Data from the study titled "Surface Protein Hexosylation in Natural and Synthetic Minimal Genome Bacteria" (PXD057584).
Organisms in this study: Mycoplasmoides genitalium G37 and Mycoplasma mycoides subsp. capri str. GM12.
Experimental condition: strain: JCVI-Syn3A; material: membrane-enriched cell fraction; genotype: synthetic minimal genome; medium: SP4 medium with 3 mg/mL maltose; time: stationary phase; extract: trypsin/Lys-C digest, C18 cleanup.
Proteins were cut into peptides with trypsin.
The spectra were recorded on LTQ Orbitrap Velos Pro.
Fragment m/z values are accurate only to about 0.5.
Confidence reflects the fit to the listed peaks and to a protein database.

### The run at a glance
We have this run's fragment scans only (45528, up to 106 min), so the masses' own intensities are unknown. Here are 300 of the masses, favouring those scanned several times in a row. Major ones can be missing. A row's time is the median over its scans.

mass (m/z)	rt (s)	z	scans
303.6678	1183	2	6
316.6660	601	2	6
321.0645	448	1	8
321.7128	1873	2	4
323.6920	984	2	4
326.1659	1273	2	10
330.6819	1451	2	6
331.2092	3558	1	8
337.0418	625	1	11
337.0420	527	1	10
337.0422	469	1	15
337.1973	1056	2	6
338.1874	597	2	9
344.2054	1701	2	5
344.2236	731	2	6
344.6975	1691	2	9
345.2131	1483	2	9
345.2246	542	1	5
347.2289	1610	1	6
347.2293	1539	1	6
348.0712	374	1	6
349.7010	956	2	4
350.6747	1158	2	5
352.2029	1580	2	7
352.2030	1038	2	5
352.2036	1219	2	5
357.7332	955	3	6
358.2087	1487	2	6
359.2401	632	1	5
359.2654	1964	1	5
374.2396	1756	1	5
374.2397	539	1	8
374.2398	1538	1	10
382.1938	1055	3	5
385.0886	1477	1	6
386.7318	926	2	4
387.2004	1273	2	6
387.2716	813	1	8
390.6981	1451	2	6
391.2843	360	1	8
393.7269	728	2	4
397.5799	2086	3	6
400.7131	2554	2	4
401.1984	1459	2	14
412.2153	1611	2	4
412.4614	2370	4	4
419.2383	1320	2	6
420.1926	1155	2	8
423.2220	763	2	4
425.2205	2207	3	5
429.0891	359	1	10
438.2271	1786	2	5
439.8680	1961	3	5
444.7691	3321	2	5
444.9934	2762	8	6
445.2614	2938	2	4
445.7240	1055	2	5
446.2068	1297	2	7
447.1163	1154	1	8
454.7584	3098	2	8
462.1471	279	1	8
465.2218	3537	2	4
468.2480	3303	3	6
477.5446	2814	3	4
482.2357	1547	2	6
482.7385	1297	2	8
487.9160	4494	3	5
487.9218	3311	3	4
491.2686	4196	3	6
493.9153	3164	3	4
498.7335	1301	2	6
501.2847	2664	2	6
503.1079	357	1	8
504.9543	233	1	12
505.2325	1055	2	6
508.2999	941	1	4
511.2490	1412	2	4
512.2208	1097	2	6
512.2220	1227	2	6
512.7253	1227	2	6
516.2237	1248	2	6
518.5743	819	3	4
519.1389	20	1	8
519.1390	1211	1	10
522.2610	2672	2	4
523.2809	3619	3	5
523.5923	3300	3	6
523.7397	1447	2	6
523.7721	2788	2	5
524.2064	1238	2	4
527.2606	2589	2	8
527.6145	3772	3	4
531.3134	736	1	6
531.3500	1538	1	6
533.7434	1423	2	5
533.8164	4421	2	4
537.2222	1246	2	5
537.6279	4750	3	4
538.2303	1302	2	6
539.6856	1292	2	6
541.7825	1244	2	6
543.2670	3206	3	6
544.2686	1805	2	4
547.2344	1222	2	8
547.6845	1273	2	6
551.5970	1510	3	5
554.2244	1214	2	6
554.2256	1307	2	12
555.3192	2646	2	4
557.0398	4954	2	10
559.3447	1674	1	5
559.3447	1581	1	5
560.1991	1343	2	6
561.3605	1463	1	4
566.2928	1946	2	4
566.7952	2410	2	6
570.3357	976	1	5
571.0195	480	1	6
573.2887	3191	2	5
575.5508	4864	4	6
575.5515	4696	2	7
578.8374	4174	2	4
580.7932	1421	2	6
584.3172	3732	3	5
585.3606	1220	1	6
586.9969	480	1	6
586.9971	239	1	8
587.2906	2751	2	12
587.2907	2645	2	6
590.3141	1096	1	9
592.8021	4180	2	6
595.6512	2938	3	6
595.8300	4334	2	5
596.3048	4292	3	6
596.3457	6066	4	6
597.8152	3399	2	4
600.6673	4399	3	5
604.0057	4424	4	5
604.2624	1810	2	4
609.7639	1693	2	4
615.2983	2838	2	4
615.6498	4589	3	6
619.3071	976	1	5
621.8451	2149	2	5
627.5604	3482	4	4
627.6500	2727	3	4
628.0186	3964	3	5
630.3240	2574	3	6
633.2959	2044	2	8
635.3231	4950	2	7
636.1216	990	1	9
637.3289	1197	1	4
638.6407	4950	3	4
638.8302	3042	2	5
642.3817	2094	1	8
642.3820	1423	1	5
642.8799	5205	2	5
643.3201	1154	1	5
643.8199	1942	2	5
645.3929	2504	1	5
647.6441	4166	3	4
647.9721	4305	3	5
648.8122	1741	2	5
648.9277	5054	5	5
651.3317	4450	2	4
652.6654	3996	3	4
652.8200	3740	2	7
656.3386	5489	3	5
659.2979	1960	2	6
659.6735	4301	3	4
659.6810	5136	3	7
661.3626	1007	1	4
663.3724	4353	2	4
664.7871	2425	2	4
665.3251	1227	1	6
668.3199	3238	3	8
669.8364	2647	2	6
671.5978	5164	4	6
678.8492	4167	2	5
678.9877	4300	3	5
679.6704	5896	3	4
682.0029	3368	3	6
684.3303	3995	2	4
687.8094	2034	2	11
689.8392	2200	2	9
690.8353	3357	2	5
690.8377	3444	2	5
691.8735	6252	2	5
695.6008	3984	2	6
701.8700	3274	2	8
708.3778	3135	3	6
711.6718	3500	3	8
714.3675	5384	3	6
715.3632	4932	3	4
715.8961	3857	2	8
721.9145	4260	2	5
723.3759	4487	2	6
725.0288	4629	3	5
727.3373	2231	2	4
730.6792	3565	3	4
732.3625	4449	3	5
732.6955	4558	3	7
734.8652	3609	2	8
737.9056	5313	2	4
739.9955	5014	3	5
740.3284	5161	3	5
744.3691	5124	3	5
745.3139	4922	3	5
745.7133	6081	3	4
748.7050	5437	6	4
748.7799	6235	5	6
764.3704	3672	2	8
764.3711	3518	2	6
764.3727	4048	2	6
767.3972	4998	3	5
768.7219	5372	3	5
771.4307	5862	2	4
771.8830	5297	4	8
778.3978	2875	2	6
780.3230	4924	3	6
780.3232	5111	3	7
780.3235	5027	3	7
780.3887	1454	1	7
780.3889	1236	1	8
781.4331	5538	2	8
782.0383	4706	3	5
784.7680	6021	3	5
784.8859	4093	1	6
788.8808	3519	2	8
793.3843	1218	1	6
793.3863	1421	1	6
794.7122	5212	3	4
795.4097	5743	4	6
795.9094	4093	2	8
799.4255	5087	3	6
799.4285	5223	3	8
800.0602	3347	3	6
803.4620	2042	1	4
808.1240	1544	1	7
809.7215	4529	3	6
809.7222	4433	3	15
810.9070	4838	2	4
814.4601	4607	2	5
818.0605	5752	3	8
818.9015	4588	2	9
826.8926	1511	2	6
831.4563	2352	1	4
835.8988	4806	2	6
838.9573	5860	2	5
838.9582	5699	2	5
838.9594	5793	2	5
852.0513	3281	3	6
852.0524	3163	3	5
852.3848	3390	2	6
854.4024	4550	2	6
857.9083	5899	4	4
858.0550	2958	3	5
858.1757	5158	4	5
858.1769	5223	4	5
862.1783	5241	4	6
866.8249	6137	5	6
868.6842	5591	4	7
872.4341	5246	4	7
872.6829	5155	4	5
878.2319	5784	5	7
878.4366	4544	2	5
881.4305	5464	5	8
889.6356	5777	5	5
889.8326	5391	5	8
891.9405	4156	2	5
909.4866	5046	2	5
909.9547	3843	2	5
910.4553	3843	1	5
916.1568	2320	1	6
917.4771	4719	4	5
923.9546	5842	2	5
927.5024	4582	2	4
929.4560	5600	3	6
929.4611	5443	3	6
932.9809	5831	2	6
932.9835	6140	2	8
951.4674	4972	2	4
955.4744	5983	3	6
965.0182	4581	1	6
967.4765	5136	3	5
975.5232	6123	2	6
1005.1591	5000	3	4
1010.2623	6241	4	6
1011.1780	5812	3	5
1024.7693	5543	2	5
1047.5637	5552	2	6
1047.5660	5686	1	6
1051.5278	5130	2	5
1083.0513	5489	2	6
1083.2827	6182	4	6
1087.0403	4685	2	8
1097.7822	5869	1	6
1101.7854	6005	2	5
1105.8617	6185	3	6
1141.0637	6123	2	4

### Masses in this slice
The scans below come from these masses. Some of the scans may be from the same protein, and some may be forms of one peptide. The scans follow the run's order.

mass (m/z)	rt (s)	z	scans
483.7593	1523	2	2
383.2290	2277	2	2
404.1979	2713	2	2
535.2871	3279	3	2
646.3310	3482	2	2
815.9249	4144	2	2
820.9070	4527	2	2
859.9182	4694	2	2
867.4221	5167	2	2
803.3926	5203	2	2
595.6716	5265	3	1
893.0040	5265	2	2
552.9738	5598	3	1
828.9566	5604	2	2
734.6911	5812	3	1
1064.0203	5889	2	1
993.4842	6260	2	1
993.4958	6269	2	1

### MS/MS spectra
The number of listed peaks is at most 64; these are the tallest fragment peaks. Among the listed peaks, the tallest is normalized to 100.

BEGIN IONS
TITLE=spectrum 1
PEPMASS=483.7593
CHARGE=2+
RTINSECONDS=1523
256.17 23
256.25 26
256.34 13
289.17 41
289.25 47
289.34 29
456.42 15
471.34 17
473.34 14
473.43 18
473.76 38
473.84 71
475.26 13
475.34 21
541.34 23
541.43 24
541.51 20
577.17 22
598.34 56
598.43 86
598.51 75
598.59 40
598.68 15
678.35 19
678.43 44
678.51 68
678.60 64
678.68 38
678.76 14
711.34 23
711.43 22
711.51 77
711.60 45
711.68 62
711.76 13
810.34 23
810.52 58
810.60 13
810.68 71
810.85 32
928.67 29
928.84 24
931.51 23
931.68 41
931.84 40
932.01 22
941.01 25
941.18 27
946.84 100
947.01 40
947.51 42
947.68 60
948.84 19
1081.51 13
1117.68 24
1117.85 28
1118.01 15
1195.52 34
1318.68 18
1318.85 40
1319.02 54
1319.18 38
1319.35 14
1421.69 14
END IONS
Rank 1: GVVIGHDNR (0.90)
Source protein: Phosphoglucomutase/phosphomannomutase, C-terminal domain protein (TS59_0910, A0AAE2EHG0, Mycoplasma mycoides)
What each peak is: b3 at 256.25, y2 at 289.25, y4 at 541.43, y5 at 598.43, b7 at 678.51, y6 at 711.51, y7 at 810.68

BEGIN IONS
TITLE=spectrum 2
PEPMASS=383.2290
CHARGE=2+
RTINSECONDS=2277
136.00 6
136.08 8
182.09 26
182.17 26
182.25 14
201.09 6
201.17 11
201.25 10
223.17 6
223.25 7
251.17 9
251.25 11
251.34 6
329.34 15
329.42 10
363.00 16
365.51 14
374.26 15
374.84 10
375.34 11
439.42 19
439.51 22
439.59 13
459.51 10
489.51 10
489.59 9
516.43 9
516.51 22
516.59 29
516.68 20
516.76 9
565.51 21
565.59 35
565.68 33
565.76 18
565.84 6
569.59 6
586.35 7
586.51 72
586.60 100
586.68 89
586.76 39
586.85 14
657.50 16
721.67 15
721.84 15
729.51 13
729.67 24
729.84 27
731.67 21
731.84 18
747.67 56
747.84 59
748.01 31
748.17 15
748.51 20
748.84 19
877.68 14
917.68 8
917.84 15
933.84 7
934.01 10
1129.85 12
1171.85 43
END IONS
Rank 1: VTIAYAK (0.55); something unlisted (0.45)
Source protein: Phosphoglucomutase/phosphomannomutase, C-terminal domain protein (TS59_0910, A0AAE2EHG0, Mycoplasma mycoides), if the peptide is right
What each peak is: immonium Y at 136.08, b2 at 201.17, y5 at 565.59

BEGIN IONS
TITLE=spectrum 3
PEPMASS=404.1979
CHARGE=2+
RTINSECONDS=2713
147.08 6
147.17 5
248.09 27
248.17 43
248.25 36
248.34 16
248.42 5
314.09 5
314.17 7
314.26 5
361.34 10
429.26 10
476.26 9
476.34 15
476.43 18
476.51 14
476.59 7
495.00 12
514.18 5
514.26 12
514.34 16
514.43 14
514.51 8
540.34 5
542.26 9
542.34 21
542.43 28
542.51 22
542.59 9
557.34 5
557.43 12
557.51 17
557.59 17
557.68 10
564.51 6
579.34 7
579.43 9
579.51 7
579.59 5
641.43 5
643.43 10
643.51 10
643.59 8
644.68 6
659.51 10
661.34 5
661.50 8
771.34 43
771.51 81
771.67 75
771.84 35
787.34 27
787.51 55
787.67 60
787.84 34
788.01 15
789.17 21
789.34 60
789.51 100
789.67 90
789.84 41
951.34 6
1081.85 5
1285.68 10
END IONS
Rank 1: no confident match

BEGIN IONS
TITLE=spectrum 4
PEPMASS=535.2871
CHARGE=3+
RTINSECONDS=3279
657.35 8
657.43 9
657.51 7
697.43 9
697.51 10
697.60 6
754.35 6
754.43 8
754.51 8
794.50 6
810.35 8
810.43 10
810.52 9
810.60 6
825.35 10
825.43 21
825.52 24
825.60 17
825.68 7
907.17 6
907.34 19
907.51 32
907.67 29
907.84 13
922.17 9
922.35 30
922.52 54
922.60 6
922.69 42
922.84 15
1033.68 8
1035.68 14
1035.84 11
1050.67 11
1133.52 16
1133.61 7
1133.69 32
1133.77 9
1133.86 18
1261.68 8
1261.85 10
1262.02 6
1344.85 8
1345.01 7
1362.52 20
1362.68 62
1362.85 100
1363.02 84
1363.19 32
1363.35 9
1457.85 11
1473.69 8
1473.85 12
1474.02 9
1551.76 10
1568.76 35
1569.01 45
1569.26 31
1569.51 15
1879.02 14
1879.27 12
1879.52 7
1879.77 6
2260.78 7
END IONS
Rank 1: LQTKPELHEYFAK (0.90)
Source protein: Segregation and condensation protein B (scpB, A0AAE2EHC7, Mycoplasma mycoides)
What each peak is: y5 at 657.43, b6 at 697.51, y6 at 794.50, b7 at 810.43, y7 at 907.51, y9 at 1133.69, y10 at 1261.85, y11-H2O at 1344.85, y11 at 1362.85, b12 at 1457.85, y12-NH3 at 1473.85

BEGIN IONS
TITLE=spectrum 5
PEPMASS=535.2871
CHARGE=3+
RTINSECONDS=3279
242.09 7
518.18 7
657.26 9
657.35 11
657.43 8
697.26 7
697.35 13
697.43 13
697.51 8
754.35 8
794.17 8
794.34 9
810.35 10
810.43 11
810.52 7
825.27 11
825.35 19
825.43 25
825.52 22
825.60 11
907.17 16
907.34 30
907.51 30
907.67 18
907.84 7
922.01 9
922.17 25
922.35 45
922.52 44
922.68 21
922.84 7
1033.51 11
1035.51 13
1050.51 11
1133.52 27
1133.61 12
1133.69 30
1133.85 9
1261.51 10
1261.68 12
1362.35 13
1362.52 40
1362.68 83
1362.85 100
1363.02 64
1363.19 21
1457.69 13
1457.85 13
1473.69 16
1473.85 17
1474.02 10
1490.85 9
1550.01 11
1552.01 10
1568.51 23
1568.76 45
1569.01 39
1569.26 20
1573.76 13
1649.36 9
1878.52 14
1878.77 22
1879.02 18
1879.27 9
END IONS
The same precursor as scan 4 and at about the same time. The peaks in common include that scan's b7, b12, y5, y6, y7, y9, y10 and y11.
Rank 1: LQTKPELHEYFAK (0.90)
Source protein: Segregation and condensation protein B (scpB, A0AAE2EHC7, Mycoplasma mycoides)
What each peak is: b2 at 242.09, y5 at 657.35, b6 at 697.43, y6 at 794.34, b7 at 810.43, y7 at 907.51, y9 at 1133.69, y10 at 1261.68, y11 at 1362.85, b12 at 1457.85, y12-NH3 at 1473.85, y12 at 1490.85

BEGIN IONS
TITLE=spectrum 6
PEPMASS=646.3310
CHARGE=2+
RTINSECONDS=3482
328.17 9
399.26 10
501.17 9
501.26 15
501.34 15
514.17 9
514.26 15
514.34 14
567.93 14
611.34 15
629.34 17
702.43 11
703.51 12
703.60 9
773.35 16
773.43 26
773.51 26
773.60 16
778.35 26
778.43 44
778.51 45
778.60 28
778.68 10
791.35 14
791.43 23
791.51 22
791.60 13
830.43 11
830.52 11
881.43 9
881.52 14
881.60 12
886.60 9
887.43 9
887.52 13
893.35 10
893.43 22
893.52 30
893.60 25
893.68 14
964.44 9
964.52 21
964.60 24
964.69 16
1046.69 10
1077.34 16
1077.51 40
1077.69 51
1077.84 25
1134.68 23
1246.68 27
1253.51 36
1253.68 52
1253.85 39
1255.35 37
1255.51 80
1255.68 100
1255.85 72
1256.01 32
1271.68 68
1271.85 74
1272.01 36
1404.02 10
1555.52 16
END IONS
Rank 1: no reliable match

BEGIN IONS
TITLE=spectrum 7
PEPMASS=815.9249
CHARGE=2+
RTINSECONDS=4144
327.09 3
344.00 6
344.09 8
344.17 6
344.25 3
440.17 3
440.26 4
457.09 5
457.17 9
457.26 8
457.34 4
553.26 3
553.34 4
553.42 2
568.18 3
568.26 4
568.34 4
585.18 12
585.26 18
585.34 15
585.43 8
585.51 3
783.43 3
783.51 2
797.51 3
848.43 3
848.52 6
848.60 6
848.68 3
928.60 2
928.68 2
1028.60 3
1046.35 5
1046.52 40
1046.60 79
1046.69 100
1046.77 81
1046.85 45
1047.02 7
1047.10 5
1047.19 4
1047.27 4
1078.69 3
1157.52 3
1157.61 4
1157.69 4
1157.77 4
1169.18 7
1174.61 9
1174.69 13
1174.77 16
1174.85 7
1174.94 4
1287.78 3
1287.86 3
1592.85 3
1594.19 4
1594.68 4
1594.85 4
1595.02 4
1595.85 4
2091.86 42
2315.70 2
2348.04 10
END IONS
Rank 1: NNDLQPTPVVSFATK (0.90)
Source protein: Phosphoglucomutase/phosphomannomutase, C-terminal domain protein (TS59_0910, A0AAE2EHG0, Mycoplasma mycoides)
What each peak is: b3-NH3 at 327.09, b3 at 344.09, b4-NH3 at 440.26, b4 at 457.17, y5 at 553.34, b5-NH3 at 568.26, b5 at 585.26, b7 at 783.43, y8 at 848.52, y10-H2O at 1028.60, y10 at 1046.69, b10 at 1078.69, y11-NH3 at 1157.69, y11 at 1174.77, y12 at 1287.86

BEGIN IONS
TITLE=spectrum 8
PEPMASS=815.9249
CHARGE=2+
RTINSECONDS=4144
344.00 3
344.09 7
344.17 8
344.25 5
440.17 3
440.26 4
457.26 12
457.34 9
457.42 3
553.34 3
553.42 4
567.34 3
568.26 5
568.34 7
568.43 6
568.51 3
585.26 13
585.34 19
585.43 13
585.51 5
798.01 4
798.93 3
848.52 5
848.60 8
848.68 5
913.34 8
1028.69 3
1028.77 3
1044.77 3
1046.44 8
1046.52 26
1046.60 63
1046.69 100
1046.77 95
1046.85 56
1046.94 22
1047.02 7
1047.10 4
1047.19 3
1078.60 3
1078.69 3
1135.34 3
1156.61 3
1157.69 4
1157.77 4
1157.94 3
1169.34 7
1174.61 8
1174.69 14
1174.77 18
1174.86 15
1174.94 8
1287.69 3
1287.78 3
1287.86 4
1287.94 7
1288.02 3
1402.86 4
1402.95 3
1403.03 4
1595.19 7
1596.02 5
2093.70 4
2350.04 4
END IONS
Same precursor as scan 7 and at about the same time. The peaks in common include that scan's b4, b5, b10, y5, y8, y10, y11 and y12.
Rank 1: NNDLQPTPVVSFATK (0.90)
Source protein: Phosphoglucomutase/phosphomannomutase, C-terminal domain protein (TS59_0910, A0AAE2EHG0, Mycoplasma mycoides)
What each peak is: b3 at 344.17, b4-NH3 at 440.26, b4 at 457.26, y5 at 553.42, b5-H2O at 567.34, b5-NH3 at 568.34, b5 at 585.34, y8 at 848.60, y10-H2O at 1028.69, y10 at 1046.69, b10 at 1078.60, y11-H2O at 1156.61, y11-NH3 at 1157.69, y11 at 1174.77, y12 at 1287.94, y13 at 1403.03

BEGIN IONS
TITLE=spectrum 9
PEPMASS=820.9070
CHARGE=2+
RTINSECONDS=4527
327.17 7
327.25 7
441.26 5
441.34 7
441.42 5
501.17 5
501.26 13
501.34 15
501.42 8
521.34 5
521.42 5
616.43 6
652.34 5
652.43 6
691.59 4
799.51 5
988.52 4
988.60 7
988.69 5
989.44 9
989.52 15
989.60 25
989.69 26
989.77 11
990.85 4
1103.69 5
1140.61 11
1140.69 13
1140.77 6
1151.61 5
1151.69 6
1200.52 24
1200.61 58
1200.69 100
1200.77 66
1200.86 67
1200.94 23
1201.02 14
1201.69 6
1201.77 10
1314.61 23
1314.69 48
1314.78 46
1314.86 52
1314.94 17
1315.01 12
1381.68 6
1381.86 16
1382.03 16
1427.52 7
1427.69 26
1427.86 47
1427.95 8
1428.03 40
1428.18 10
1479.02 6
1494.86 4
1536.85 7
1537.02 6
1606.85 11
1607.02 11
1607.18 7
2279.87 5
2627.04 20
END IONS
Rank 1: NVINPNPEFDPAWK (0.90)
Source protein: Phosphoglucomutase/phosphomannomutase, C-terminal domain protein (TS59_0910, A0AAE2EHG0, Mycoplasma mycoides)
What each peak is: b3 at 327.25, b4 at 441.34, y4 at 501.34, b5-NH3 at 521.42, y5 at 616.43, b6 at 652.43, y8 at 989.69, y9 at 1103.69, b10 at 1140.69, y10 at 1200.69, y11 at 1314.86, y12 at 1427.86, b13 at 1494.86

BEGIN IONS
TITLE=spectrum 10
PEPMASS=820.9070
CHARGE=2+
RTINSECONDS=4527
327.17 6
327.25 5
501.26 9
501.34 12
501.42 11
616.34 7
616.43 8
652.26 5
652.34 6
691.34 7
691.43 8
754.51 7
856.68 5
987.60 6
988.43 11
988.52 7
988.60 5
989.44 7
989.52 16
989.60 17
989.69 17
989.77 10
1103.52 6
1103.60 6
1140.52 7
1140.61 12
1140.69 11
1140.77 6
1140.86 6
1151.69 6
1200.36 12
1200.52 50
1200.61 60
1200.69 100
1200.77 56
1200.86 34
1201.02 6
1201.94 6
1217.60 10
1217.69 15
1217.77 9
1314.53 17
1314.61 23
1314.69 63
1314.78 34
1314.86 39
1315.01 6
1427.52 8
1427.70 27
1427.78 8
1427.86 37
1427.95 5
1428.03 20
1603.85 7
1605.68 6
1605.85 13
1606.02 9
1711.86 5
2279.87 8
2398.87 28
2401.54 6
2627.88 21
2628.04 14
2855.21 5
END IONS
The same precursor as scan 9 and at about the same time. Recurring here: scan 9's b10, y4, y5, y8, y9, y10, y11 and y12.
Rank 1: NVINPNPEFDPAWK (0.90)
Source protein: Phosphoglucomutase/phosphomannomutase, C-terminal domain protein (TS59_0910, A0AAE2EHG0, Mycoplasma mycoides)
What each peak is: b3 at 327.17, y4 at 501.34, y5 at 616.43, b6 at 652.34, y8 at 989.60, y9 at 1103.52, b10 at 1140.61, y10 at 1200.69, y11 at 1314.69, y12 at 1427.86

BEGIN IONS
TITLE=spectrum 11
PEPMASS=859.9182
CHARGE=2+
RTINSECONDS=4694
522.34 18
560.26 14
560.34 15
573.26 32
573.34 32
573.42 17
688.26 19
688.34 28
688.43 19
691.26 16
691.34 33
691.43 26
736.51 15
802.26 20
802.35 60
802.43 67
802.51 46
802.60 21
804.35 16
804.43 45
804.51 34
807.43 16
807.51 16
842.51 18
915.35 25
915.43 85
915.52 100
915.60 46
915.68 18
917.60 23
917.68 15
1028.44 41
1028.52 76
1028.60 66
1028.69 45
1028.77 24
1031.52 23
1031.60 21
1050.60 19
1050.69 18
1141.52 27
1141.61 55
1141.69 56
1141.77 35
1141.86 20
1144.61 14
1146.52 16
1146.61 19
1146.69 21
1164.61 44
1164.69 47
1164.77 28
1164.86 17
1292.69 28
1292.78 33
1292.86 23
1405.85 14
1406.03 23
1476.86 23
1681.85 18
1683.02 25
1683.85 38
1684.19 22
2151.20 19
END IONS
Rank 1: YDADIIILNDPDADR (0.90)
Source protein: Phosphoglucomutase/phosphomannomutase, C-terminal domain protein (TS59_0910, A0AAE2EHG0, Mycoplasma mycoides)
What each peak is: b5-H2O at 560.34, y5 at 573.26, y6 at 688.34, b6 at 691.34, y7 at 802.43, b7 at 804.43, y8 at 915.52, b8 at 917.60, y9 at 1028.52, b9 at 1031.52, y10 at 1141.69, b10 at 1146.69

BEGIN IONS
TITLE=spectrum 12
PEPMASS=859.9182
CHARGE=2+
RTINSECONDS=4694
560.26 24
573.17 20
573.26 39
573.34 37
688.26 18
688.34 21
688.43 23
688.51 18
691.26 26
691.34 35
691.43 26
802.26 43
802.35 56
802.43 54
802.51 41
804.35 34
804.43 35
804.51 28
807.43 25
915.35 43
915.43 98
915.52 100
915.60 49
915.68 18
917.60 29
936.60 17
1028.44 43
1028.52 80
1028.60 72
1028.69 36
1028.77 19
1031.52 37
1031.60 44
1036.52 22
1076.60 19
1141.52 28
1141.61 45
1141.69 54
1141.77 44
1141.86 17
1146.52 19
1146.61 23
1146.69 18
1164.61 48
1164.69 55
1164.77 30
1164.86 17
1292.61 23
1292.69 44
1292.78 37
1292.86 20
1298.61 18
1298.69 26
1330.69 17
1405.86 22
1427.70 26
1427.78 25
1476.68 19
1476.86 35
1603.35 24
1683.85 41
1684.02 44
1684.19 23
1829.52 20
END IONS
The same precursor as scan 11 and at about the same time. Shared peaks include that scan's b9, b10, y5, y6, y7, y8, y9 and y10.
Rank 1: YDADIIILNDPDADR (0.90)
Source protein: Phosphoglucomutase/phosphomannomutase, C-terminal domain protein (TS59_0910, A0AAE2EHG0, Mycoplasma mycoides)
What each peak is: b5-H2O at 560.26, y5 at 573.26, y6 at 688.43, b6 at 691.34, y7 at 802.35, b7 at 804.43, y8 at 915.52, b8 at 917.60, y9 at 1028.52, b9 at 1031.60, y10 at 1141.69, b10 at 1146.61, a12 at 1330.69

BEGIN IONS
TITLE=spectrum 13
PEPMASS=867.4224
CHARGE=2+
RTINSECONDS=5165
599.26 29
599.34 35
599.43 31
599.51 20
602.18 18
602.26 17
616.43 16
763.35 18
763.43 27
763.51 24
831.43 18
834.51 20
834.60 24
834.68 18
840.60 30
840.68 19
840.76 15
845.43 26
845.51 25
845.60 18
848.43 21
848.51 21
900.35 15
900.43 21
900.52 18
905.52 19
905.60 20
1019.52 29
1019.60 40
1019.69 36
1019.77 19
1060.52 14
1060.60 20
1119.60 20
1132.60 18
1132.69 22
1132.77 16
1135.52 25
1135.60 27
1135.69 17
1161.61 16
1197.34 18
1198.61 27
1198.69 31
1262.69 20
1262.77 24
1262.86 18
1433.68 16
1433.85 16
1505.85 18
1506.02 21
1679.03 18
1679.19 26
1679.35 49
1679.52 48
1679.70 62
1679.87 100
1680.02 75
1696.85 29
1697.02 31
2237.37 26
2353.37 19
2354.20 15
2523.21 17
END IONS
Rank 1: [Carbamidomethyl]-ADDNELNAAFNLELK (0.25); ADDNE[Carbamidomethyl]LNAAFNLELK (0.05); something unlisted (0.70)
The fragments leave the site open.
Source protein: Phosphoglucomutase/phosphomannomutase, C-terminal domain protein (TS59_0910, A0AAE2EHG0, Mycoplasma mycoides), if the peptide is right
What each peak is (first sequence): y5-NH3 at 599.34, b5 at 602.18, y5 at 616.43, y6 at 763.43, y7 at 834.60, b8 at 900.43, y8 at 905.60, y9 at 1019.60, y10 at 1132.69

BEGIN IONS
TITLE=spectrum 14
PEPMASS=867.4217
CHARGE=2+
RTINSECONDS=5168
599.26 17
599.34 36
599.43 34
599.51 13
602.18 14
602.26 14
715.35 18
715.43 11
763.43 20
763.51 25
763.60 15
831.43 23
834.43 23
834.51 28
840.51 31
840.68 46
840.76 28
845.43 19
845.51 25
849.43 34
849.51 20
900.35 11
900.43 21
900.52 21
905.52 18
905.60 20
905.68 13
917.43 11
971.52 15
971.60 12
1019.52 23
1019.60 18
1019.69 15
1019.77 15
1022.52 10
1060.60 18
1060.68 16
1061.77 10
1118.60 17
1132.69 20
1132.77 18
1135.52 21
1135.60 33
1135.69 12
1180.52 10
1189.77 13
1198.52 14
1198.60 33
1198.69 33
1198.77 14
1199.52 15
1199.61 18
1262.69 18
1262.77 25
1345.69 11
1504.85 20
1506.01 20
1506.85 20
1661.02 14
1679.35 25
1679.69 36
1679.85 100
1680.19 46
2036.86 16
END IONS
Rank 1: [Carbamidomethyl]-ADDNELNAAFNLELK (0.35); something unlisted (0.65)
Source protein: Phosphoglucomutase/phosphomannomutase, C-terminal domain protein (TS59_0910, A0AAE2EHG0, Mycoplasma mycoides), if the peptide is right
What each peak is: y5-NH3 at 599.34, b5 at 602.26, b6 at 715.35, y6 at 763.51, y7 at 834.51, b8 at 900.43, y8 at 905.60, b9 at 971.52, y9 at 1019.52, b10 at 1118.60, y10 at 1132.69, b12 at 1345.69

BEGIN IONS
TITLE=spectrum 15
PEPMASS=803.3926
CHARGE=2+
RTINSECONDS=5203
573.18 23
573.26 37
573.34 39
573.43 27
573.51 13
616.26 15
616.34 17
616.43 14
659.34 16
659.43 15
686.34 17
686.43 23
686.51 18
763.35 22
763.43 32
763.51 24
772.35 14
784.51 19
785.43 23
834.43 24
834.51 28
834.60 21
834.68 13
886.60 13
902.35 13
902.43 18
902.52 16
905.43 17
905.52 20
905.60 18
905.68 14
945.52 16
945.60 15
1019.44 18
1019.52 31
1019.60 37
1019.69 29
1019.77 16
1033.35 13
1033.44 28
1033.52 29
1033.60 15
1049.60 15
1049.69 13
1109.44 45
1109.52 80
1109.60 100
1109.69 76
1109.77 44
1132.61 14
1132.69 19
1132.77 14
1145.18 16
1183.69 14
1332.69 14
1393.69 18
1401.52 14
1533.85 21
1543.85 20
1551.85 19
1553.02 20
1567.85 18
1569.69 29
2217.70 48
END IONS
Rank 1: DDNELNAAFNLELK (0.80); something unlisted (0.20)
Source protein: Phosphoglucomutase/phosphomannomutase, C-terminal domain protein (TS59_0910, A0AAE2EHG0, Mycoplasma mycoides), if the peptide is right
What each peak is: y5 at 616.34, y6 at 763.43, b7 at 772.35, y7 at 834.51, y8 at 905.52, y9 at 1019.60, y10 at 1132.69

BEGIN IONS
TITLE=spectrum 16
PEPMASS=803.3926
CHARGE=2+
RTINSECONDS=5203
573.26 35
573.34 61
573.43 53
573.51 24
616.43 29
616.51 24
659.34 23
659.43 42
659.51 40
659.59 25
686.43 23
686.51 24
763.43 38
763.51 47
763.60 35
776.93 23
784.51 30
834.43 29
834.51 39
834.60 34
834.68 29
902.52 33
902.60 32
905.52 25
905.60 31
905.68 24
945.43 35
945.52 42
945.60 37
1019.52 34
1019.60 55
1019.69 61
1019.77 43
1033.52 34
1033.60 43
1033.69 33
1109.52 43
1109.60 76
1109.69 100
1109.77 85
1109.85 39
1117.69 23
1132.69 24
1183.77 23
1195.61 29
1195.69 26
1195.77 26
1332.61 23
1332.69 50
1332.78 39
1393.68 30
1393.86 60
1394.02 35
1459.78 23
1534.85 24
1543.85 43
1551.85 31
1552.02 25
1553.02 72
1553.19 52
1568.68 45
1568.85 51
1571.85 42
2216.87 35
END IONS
Rank 1: DDNELNAAFNLELK (0.90)
Source protein: Phosphoglucomutase/phosphomannomutase, C-terminal domain protein (TS59_0910, A0AAE2EHG0, Mycoplasma mycoides)
What each peak is: y5 at 616.43, y6 at 763.51, y7 at 834.51, y8 at 905.60, y9 at 1019.69, y10 at 1132.69, b13 at 1459.78

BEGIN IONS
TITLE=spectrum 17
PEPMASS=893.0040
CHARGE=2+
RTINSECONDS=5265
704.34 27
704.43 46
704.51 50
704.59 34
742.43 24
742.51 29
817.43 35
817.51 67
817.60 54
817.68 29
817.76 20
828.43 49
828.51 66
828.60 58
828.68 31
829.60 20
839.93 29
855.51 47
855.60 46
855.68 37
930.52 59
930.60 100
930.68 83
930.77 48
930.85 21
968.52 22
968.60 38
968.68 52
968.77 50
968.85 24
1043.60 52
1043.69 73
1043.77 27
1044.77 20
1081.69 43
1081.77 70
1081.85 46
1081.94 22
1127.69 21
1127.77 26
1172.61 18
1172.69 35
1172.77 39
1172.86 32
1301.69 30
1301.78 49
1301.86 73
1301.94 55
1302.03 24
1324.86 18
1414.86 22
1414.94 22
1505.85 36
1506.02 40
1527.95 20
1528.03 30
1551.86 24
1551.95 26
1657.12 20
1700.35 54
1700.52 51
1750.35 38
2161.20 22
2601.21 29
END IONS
Rank 1: KELIEEIIINENISK (0.99)
Source protein: DNA-binding protein HU 1 (hupA, A0AAE2EIR9, Mycoplasma mycoides)
What each peak is: y6 at 704.51, b6 at 742.51, y7 at 817.51, b7 at 855.51, y8 at 930.60, b8 at 968.68, y9 at 1043.69, b9 at 1081.77, y10 at 1172.77, y11 at 1301.86, b11 at 1324.86, y12 at 1414.94, y13 at 1528.03, b13 at 1551.95, y14 at 1657.12

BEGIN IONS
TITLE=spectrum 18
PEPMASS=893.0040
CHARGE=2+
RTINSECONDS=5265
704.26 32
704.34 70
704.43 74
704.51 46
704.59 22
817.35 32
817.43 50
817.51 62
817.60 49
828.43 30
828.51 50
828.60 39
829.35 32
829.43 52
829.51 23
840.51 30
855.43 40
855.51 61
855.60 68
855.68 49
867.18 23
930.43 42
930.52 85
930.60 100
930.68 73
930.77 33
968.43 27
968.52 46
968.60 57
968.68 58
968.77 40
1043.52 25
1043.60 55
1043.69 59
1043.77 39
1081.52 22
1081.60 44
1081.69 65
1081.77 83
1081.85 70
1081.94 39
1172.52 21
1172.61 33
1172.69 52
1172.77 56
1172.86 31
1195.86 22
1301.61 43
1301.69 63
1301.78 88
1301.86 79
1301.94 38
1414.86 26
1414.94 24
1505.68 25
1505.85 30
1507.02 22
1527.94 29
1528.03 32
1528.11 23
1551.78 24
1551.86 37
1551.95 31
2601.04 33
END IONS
The same precursor as scan 17 and at about the same time. Recurring here: that scan's y6, y7, y8, y9, y10, y11, y12 and y13.
Rank 1: KELIEEIIINENISK (0.99)
Source protein: DNA-binding protein HU 1 (hupA, A0AAE2EIR9, Mycoplasma mycoides)
What each peak is: y6 at 704.43, y7 at 817.51, b7 at 855.60, y8 at 930.60, b8 at 968.68, y9 at 1043.69, b9 at 1081.77, y10 at 1172.77, b10 at 1195.86, y11 at 1301.78, y12 at 1414.86, y13 at 1528.03, b13 at 1551.86

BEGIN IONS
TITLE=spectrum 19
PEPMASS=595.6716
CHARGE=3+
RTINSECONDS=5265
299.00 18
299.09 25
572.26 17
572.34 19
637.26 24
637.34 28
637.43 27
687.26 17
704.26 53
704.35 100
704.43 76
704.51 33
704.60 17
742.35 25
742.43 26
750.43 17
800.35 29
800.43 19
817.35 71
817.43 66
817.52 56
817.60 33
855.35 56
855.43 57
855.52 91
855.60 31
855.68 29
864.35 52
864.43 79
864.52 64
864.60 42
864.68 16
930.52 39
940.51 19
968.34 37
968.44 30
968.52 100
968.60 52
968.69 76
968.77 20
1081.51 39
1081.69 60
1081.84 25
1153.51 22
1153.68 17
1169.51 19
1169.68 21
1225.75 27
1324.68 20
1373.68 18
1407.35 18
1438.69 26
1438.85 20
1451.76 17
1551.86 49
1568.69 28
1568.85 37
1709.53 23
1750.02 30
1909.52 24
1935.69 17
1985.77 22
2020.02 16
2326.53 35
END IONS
The same neutral mass as scan 17, at another charge and at about the same time. Shared peaks include that scan's b7, b8, b9, b11, b13, y6, y7 and y8.
Rank 1: KELIEEIIINENISK (0.99)
Source protein: DNA-binding protein HU 1 (hupA, A0AAE2EIR9, Mycoplasma mycoides)
What each peak is: y5-H2O at 572.34, y6-NH3 at 687.26, y6 at 704.35, b6 at 742.43, y7-NH3 at 800.35, y7 at 817.35, b7 at 855.52, y8 at 930.52, b8 at 968.52, b9 at 1081.69, b11 at 1324.68, b12 at 1438.69, b13 at 1551.86

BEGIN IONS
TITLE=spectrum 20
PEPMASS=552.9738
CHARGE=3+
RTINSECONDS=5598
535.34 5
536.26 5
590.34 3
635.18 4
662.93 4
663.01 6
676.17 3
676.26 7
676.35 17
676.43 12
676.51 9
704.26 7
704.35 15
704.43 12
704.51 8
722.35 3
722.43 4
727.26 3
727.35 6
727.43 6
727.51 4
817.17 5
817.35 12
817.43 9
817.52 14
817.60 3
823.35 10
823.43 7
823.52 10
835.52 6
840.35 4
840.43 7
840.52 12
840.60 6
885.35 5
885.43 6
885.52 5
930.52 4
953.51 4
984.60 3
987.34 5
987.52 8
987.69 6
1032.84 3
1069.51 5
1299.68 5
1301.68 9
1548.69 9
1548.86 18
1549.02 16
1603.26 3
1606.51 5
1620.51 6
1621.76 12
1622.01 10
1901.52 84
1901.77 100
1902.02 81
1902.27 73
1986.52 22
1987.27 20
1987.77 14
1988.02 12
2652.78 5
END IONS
Against scan 19, this peptide measures about 128.09 Da lighter. The peaks in common include that scan's y6, y7 and y8. Shifted by that mass: scan 19's b7 to 727.43 (b6 here), b8 to 840.52 (b7 here), b9 to 953.51 (b8 here).
Rank 1: ELIEEIIINENISK (0.90)
Source protein: DNA-binding protein HU 1 (hupA, A0AAE2EIR9, Mycoplasma mycoides)
What each peak is: y5 at 590.34, y6 at 704.35, b6 at 727.43, y7 at 817.52, b7 at 840.52, y8 at 930.52, b8 at 953.51, y11 at 1301.68

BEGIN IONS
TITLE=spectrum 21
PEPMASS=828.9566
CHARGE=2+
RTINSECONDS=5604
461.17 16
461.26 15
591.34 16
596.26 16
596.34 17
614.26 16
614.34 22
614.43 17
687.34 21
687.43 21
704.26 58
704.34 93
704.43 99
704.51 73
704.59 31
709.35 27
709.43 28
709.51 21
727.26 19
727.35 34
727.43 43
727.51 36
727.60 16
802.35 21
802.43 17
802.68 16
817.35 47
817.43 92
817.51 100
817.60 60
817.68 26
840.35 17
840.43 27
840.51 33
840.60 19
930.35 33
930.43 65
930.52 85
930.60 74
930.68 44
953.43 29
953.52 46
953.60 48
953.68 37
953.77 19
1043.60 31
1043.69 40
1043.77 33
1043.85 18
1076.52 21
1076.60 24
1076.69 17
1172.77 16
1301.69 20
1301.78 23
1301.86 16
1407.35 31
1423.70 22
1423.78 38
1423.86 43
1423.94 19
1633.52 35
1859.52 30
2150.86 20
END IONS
Same neutral mass as scan 20, in a different charge state and at about the same time. Recurring here: scan 20's b6, b7, b8, y6, y7, y8 and y11.
Rank 1: ELIEEIIINENISK (0.99)
Source protein: DNA-binding protein HU 1 (hupA, A0AAE2EIR9, Mycoplasma mycoides)
What each peak is: y4 at 461.17, b5-H2O at 596.34, b5 at 614.34, y6-NH3 at 687.43, y6 at 704.43, b6-H2O at 709.43, b6 at 727.43, y7 at 817.51, b7 at 840.51, y8 at 930.52, b8 at 953.60, y9 at 1043.69, y10 at 1172.77, y11 at 1301.78, b12 at 1423.86

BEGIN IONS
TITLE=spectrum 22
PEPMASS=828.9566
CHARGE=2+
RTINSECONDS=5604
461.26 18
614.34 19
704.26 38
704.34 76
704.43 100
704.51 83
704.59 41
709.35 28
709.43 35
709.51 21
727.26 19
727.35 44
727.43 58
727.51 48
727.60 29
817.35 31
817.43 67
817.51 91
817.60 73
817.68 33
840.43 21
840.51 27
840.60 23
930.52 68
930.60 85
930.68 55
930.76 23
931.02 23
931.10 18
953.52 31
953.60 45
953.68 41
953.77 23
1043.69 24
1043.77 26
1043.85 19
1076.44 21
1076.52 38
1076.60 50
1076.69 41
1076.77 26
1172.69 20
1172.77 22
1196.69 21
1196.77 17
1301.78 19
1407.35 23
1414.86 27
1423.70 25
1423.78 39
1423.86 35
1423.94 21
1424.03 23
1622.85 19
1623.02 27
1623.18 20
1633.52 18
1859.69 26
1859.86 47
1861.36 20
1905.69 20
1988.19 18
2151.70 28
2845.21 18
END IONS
Same precursor as scan 21 and at about the same time. Recurring here: that scan's b12, y4, y6, y7, y8, y9, y10 and y11.
Rank 1: ELIEEIIINENISK (0.99)
Source protein: DNA-binding protein HU 1 (hupA, A0AAE2EIR9, Mycoplasma mycoides)
What each peak is: y4 at 461.26, b5 at 614.34, y6 at 704.43, b6-H2O at 709.43, b6 at 727.43, y7 at 817.51, b7 at 840.51, y8 at 930.60, b8 at 953.60, y9 at 1043.77, y10 at 1172.77, b10 at 1196.69, y11 at 1301.78, y12 at 1414.86, b12 at 1423.78

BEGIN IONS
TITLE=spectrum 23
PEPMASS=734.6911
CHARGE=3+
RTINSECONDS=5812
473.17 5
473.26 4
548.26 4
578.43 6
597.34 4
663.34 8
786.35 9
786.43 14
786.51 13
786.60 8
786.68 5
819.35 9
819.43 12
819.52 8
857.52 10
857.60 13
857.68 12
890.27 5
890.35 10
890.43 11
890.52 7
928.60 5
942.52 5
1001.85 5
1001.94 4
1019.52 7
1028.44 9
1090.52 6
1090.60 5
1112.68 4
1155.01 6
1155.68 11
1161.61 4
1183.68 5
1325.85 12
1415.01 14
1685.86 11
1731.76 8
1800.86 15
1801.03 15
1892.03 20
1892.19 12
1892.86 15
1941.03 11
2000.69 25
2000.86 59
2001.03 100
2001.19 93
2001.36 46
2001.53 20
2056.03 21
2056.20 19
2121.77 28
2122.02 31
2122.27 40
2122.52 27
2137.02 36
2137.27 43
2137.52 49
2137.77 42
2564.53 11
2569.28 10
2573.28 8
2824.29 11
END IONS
Rank 1: DKDGIQASIIAAEAC[Carbamidomethyl]WYYK (0.85); something unlisted (0.15)
Source protein: Phosphoglucomutase/phosphomannomutase, C-terminal domain protein (TS59_0910, A0AAE2EHG0, Mycoplasma mycoides)
What each peak is: y3 at 473.17, y5 at 819.43, y6 at 890.43, b9 at 928.60, y7 at 1019.52, b18 2+ at 1028.44, y8 at 1090.52, b11 at 1112.68, y9 at 1161.61, b12 at 1183.68, y17-H2O at 1941.03, b18 at 2056.03

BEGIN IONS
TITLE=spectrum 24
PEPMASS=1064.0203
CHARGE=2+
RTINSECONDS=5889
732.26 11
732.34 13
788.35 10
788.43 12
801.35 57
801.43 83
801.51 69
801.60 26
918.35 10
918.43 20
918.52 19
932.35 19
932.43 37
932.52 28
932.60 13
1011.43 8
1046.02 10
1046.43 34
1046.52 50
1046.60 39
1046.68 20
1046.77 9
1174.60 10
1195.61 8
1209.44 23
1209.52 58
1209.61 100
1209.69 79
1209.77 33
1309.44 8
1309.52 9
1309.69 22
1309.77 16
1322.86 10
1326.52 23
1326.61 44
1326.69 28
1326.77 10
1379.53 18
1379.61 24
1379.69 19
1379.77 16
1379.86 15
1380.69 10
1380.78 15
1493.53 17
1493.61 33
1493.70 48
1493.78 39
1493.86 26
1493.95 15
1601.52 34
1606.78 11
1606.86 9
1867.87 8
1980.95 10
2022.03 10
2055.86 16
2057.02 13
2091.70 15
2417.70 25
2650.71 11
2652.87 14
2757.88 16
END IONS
Rank 1: IEDYINGLYNMPSEDLLK (0.99)
Source protein: Phosphoglucomutase/phosphomannomutase, C-terminal domain protein (TS59_0910, A0AAE2EHG0, Mycoplasma mycoides)
What each peak is: b7-NH3 at 788.43, y7 at 801.43, b8 at 918.43, y8 at 932.43, y9 at 1046.52, b10 at 1195.61, y10 at 1209.61, b11-NH3 at 1309.69, y11 at 1322.86, b11 at 1326.61, y12 at 1379.61, y13 at 1493.70, y14 at 1606.78, b16 at 1867.87, b17 at 1980.95

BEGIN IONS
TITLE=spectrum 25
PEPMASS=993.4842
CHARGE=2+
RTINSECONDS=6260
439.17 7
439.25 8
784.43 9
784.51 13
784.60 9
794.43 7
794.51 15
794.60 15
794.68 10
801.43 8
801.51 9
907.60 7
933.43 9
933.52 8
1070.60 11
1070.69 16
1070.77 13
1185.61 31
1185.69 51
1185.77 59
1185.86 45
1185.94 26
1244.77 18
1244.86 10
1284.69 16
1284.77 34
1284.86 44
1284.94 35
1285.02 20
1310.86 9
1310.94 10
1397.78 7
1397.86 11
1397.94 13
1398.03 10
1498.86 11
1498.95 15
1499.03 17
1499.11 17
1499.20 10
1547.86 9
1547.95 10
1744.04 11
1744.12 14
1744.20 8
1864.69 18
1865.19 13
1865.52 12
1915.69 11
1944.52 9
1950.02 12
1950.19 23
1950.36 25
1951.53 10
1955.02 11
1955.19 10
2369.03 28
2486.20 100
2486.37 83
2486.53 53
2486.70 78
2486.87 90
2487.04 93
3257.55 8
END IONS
Rank 1: NQNMTLVDYLNQLYEK (0.90)
Source protein: Phosphoglucomutase/phosphomannomutase, C-terminal domain protein (TS59_0910, A0AAE2EHG0, Mycoplasma mycoides)
What each peak is: y3 at 439.25, b7-NH3 at 784.51, y6 at 794.60, b7 at 801.51, y7 at 907.60, y8 at 1070.69, y9 at 1185.77, y10 at 1284.86, y11 at 1397.94, y12 at 1499.03, b13 at 1547.95, y14 at 1744.12

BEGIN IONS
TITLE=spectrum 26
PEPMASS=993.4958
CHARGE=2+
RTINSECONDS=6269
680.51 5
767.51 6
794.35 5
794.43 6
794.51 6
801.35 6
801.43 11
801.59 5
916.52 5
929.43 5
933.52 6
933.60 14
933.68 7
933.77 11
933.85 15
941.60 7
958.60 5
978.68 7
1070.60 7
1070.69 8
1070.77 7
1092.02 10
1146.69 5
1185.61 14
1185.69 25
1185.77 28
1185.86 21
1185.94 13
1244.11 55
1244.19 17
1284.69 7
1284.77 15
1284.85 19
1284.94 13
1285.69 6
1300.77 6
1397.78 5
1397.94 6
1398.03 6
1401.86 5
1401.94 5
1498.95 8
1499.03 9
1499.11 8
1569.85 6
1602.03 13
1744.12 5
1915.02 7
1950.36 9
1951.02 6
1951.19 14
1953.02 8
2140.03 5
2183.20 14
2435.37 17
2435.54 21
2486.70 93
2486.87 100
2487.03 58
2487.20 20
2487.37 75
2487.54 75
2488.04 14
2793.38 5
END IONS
Same precursor as scan 25 and at about the same time. The peaks in common include scan 25's b7, y6, y8, y9, y10, y11, y12 and y14.
Rank 1: NQNMTLVDYLNQLYEK (0.70); something unlisted (0.30)
Source protein: Phosphoglucomutase/phosphomannomutase, C-terminal domain protein (TS59_0910, A0AAE2EHG0, Mycoplasma mycoides), if the peptide is right
What each peak is: y5 at 680.51, y6 at 794.43, b7 at 801.43, b8 at 916.52, y8 at 1070.69, y9 at 1185.77, y10 at 1284.85, y11 at 1397.94, y12 at 1499.03, y14 at 1744.12

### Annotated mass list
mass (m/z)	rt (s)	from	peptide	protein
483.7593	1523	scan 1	GVVIGHDNR	Phosphoglucomutase/phosphomannomutase, C-terminal domain protein (A0AAE2EHG0)
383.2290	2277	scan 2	VTIAYAK (uncertain)	Phosphoglucomutase/phosphomannomutase, C-terminal domain protein (A0AAE2EHG0), if the peptide is right
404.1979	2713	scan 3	unassigned	-
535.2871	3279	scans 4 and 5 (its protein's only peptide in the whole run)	LQTKPELHEYFAK	scpB (rests on one peptide)
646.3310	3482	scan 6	unassigned	-
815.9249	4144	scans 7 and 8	NNDLQPTPVVSFATK	Phosphoglucomutase/phosphomannomutase, C-terminal domain protein (A0AAE2EHG0)
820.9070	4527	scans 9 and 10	NVINPNPEFDPAWK	Phosphoglucomutase/phosphomannomutase, C-terminal domain protein (A0AAE2EHG0)
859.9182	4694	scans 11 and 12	YDADIIILNDPDADR	Phosphoglucomutase/phosphomannomutase, C-terminal domain protein (A0AAE2EHG0)
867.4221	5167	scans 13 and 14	[Carbamidomethyl]-ADDNELNAAFNLELK (only a guess)	Phosphoglucomutase/phosphomannomutase, C-terminal domain protein (A0AAE2EHG0), if the peptide is right
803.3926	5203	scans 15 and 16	DDNELNAAFNLELK	Phosphoglucomutase/phosphomannomutase, C-terminal domain protein (A0AAE2EHG0)
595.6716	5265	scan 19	KELIEEIIINENISK	hupA
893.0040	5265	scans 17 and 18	KELIEEIIINENISK	hupA
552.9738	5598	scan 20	ELIEEIIINENISK	hupA
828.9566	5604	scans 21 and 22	ELIEEIIINENISK	hupA
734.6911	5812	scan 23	DKDGIQASIIAAEAC[Carbamidomethyl]WYYK	Phosphoglucomutase/phosphomannomutase, C-terminal domain protein (A0AAE2EHG0)
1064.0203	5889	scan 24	IEDYINGLYNMPSEDLLK	Phosphoglucomutase/phosphomannomutase, C-terminal domain protein (A0AAE2EHG0)
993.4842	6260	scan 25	NQNMTLVDYLNQLYEK	Phosphoglucomutase/phosphomannomutase, C-terminal domain protein (A0AAE2EHG0)
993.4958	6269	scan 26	NQNMTLVDYLNQLYEK (uncertain)	Phosphoglucomutase/phosphomannomutase, C-terminal domain protein (A0AAE2EHG0), if the peptide is right

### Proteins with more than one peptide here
- Scans 1, 7, 8, 9, 10, 11, 12, 16, 23, 24 and 25: 8 peptides of Phosphoglucomutase/phosphomannomutase, C-terminal domain protein (TS59_0910, A0AAE2EHG0, Mycoplasma mycoides). These scans cover residues 31-44, 88-96, 122-136, 268-281, 290-304, 411-445 and 490-507 of its 558 residues. Scans 2, 13, 14, 15 and 26 may belong here too.
- Scans 17, 18, 19, 20, 21 and 22: 2 peptides of DNA-binding protein HU 1 (hupA, A0AAE2EIR9, Mycoplasma mycoides). These scans cover residues 4-18 of its 90 residues.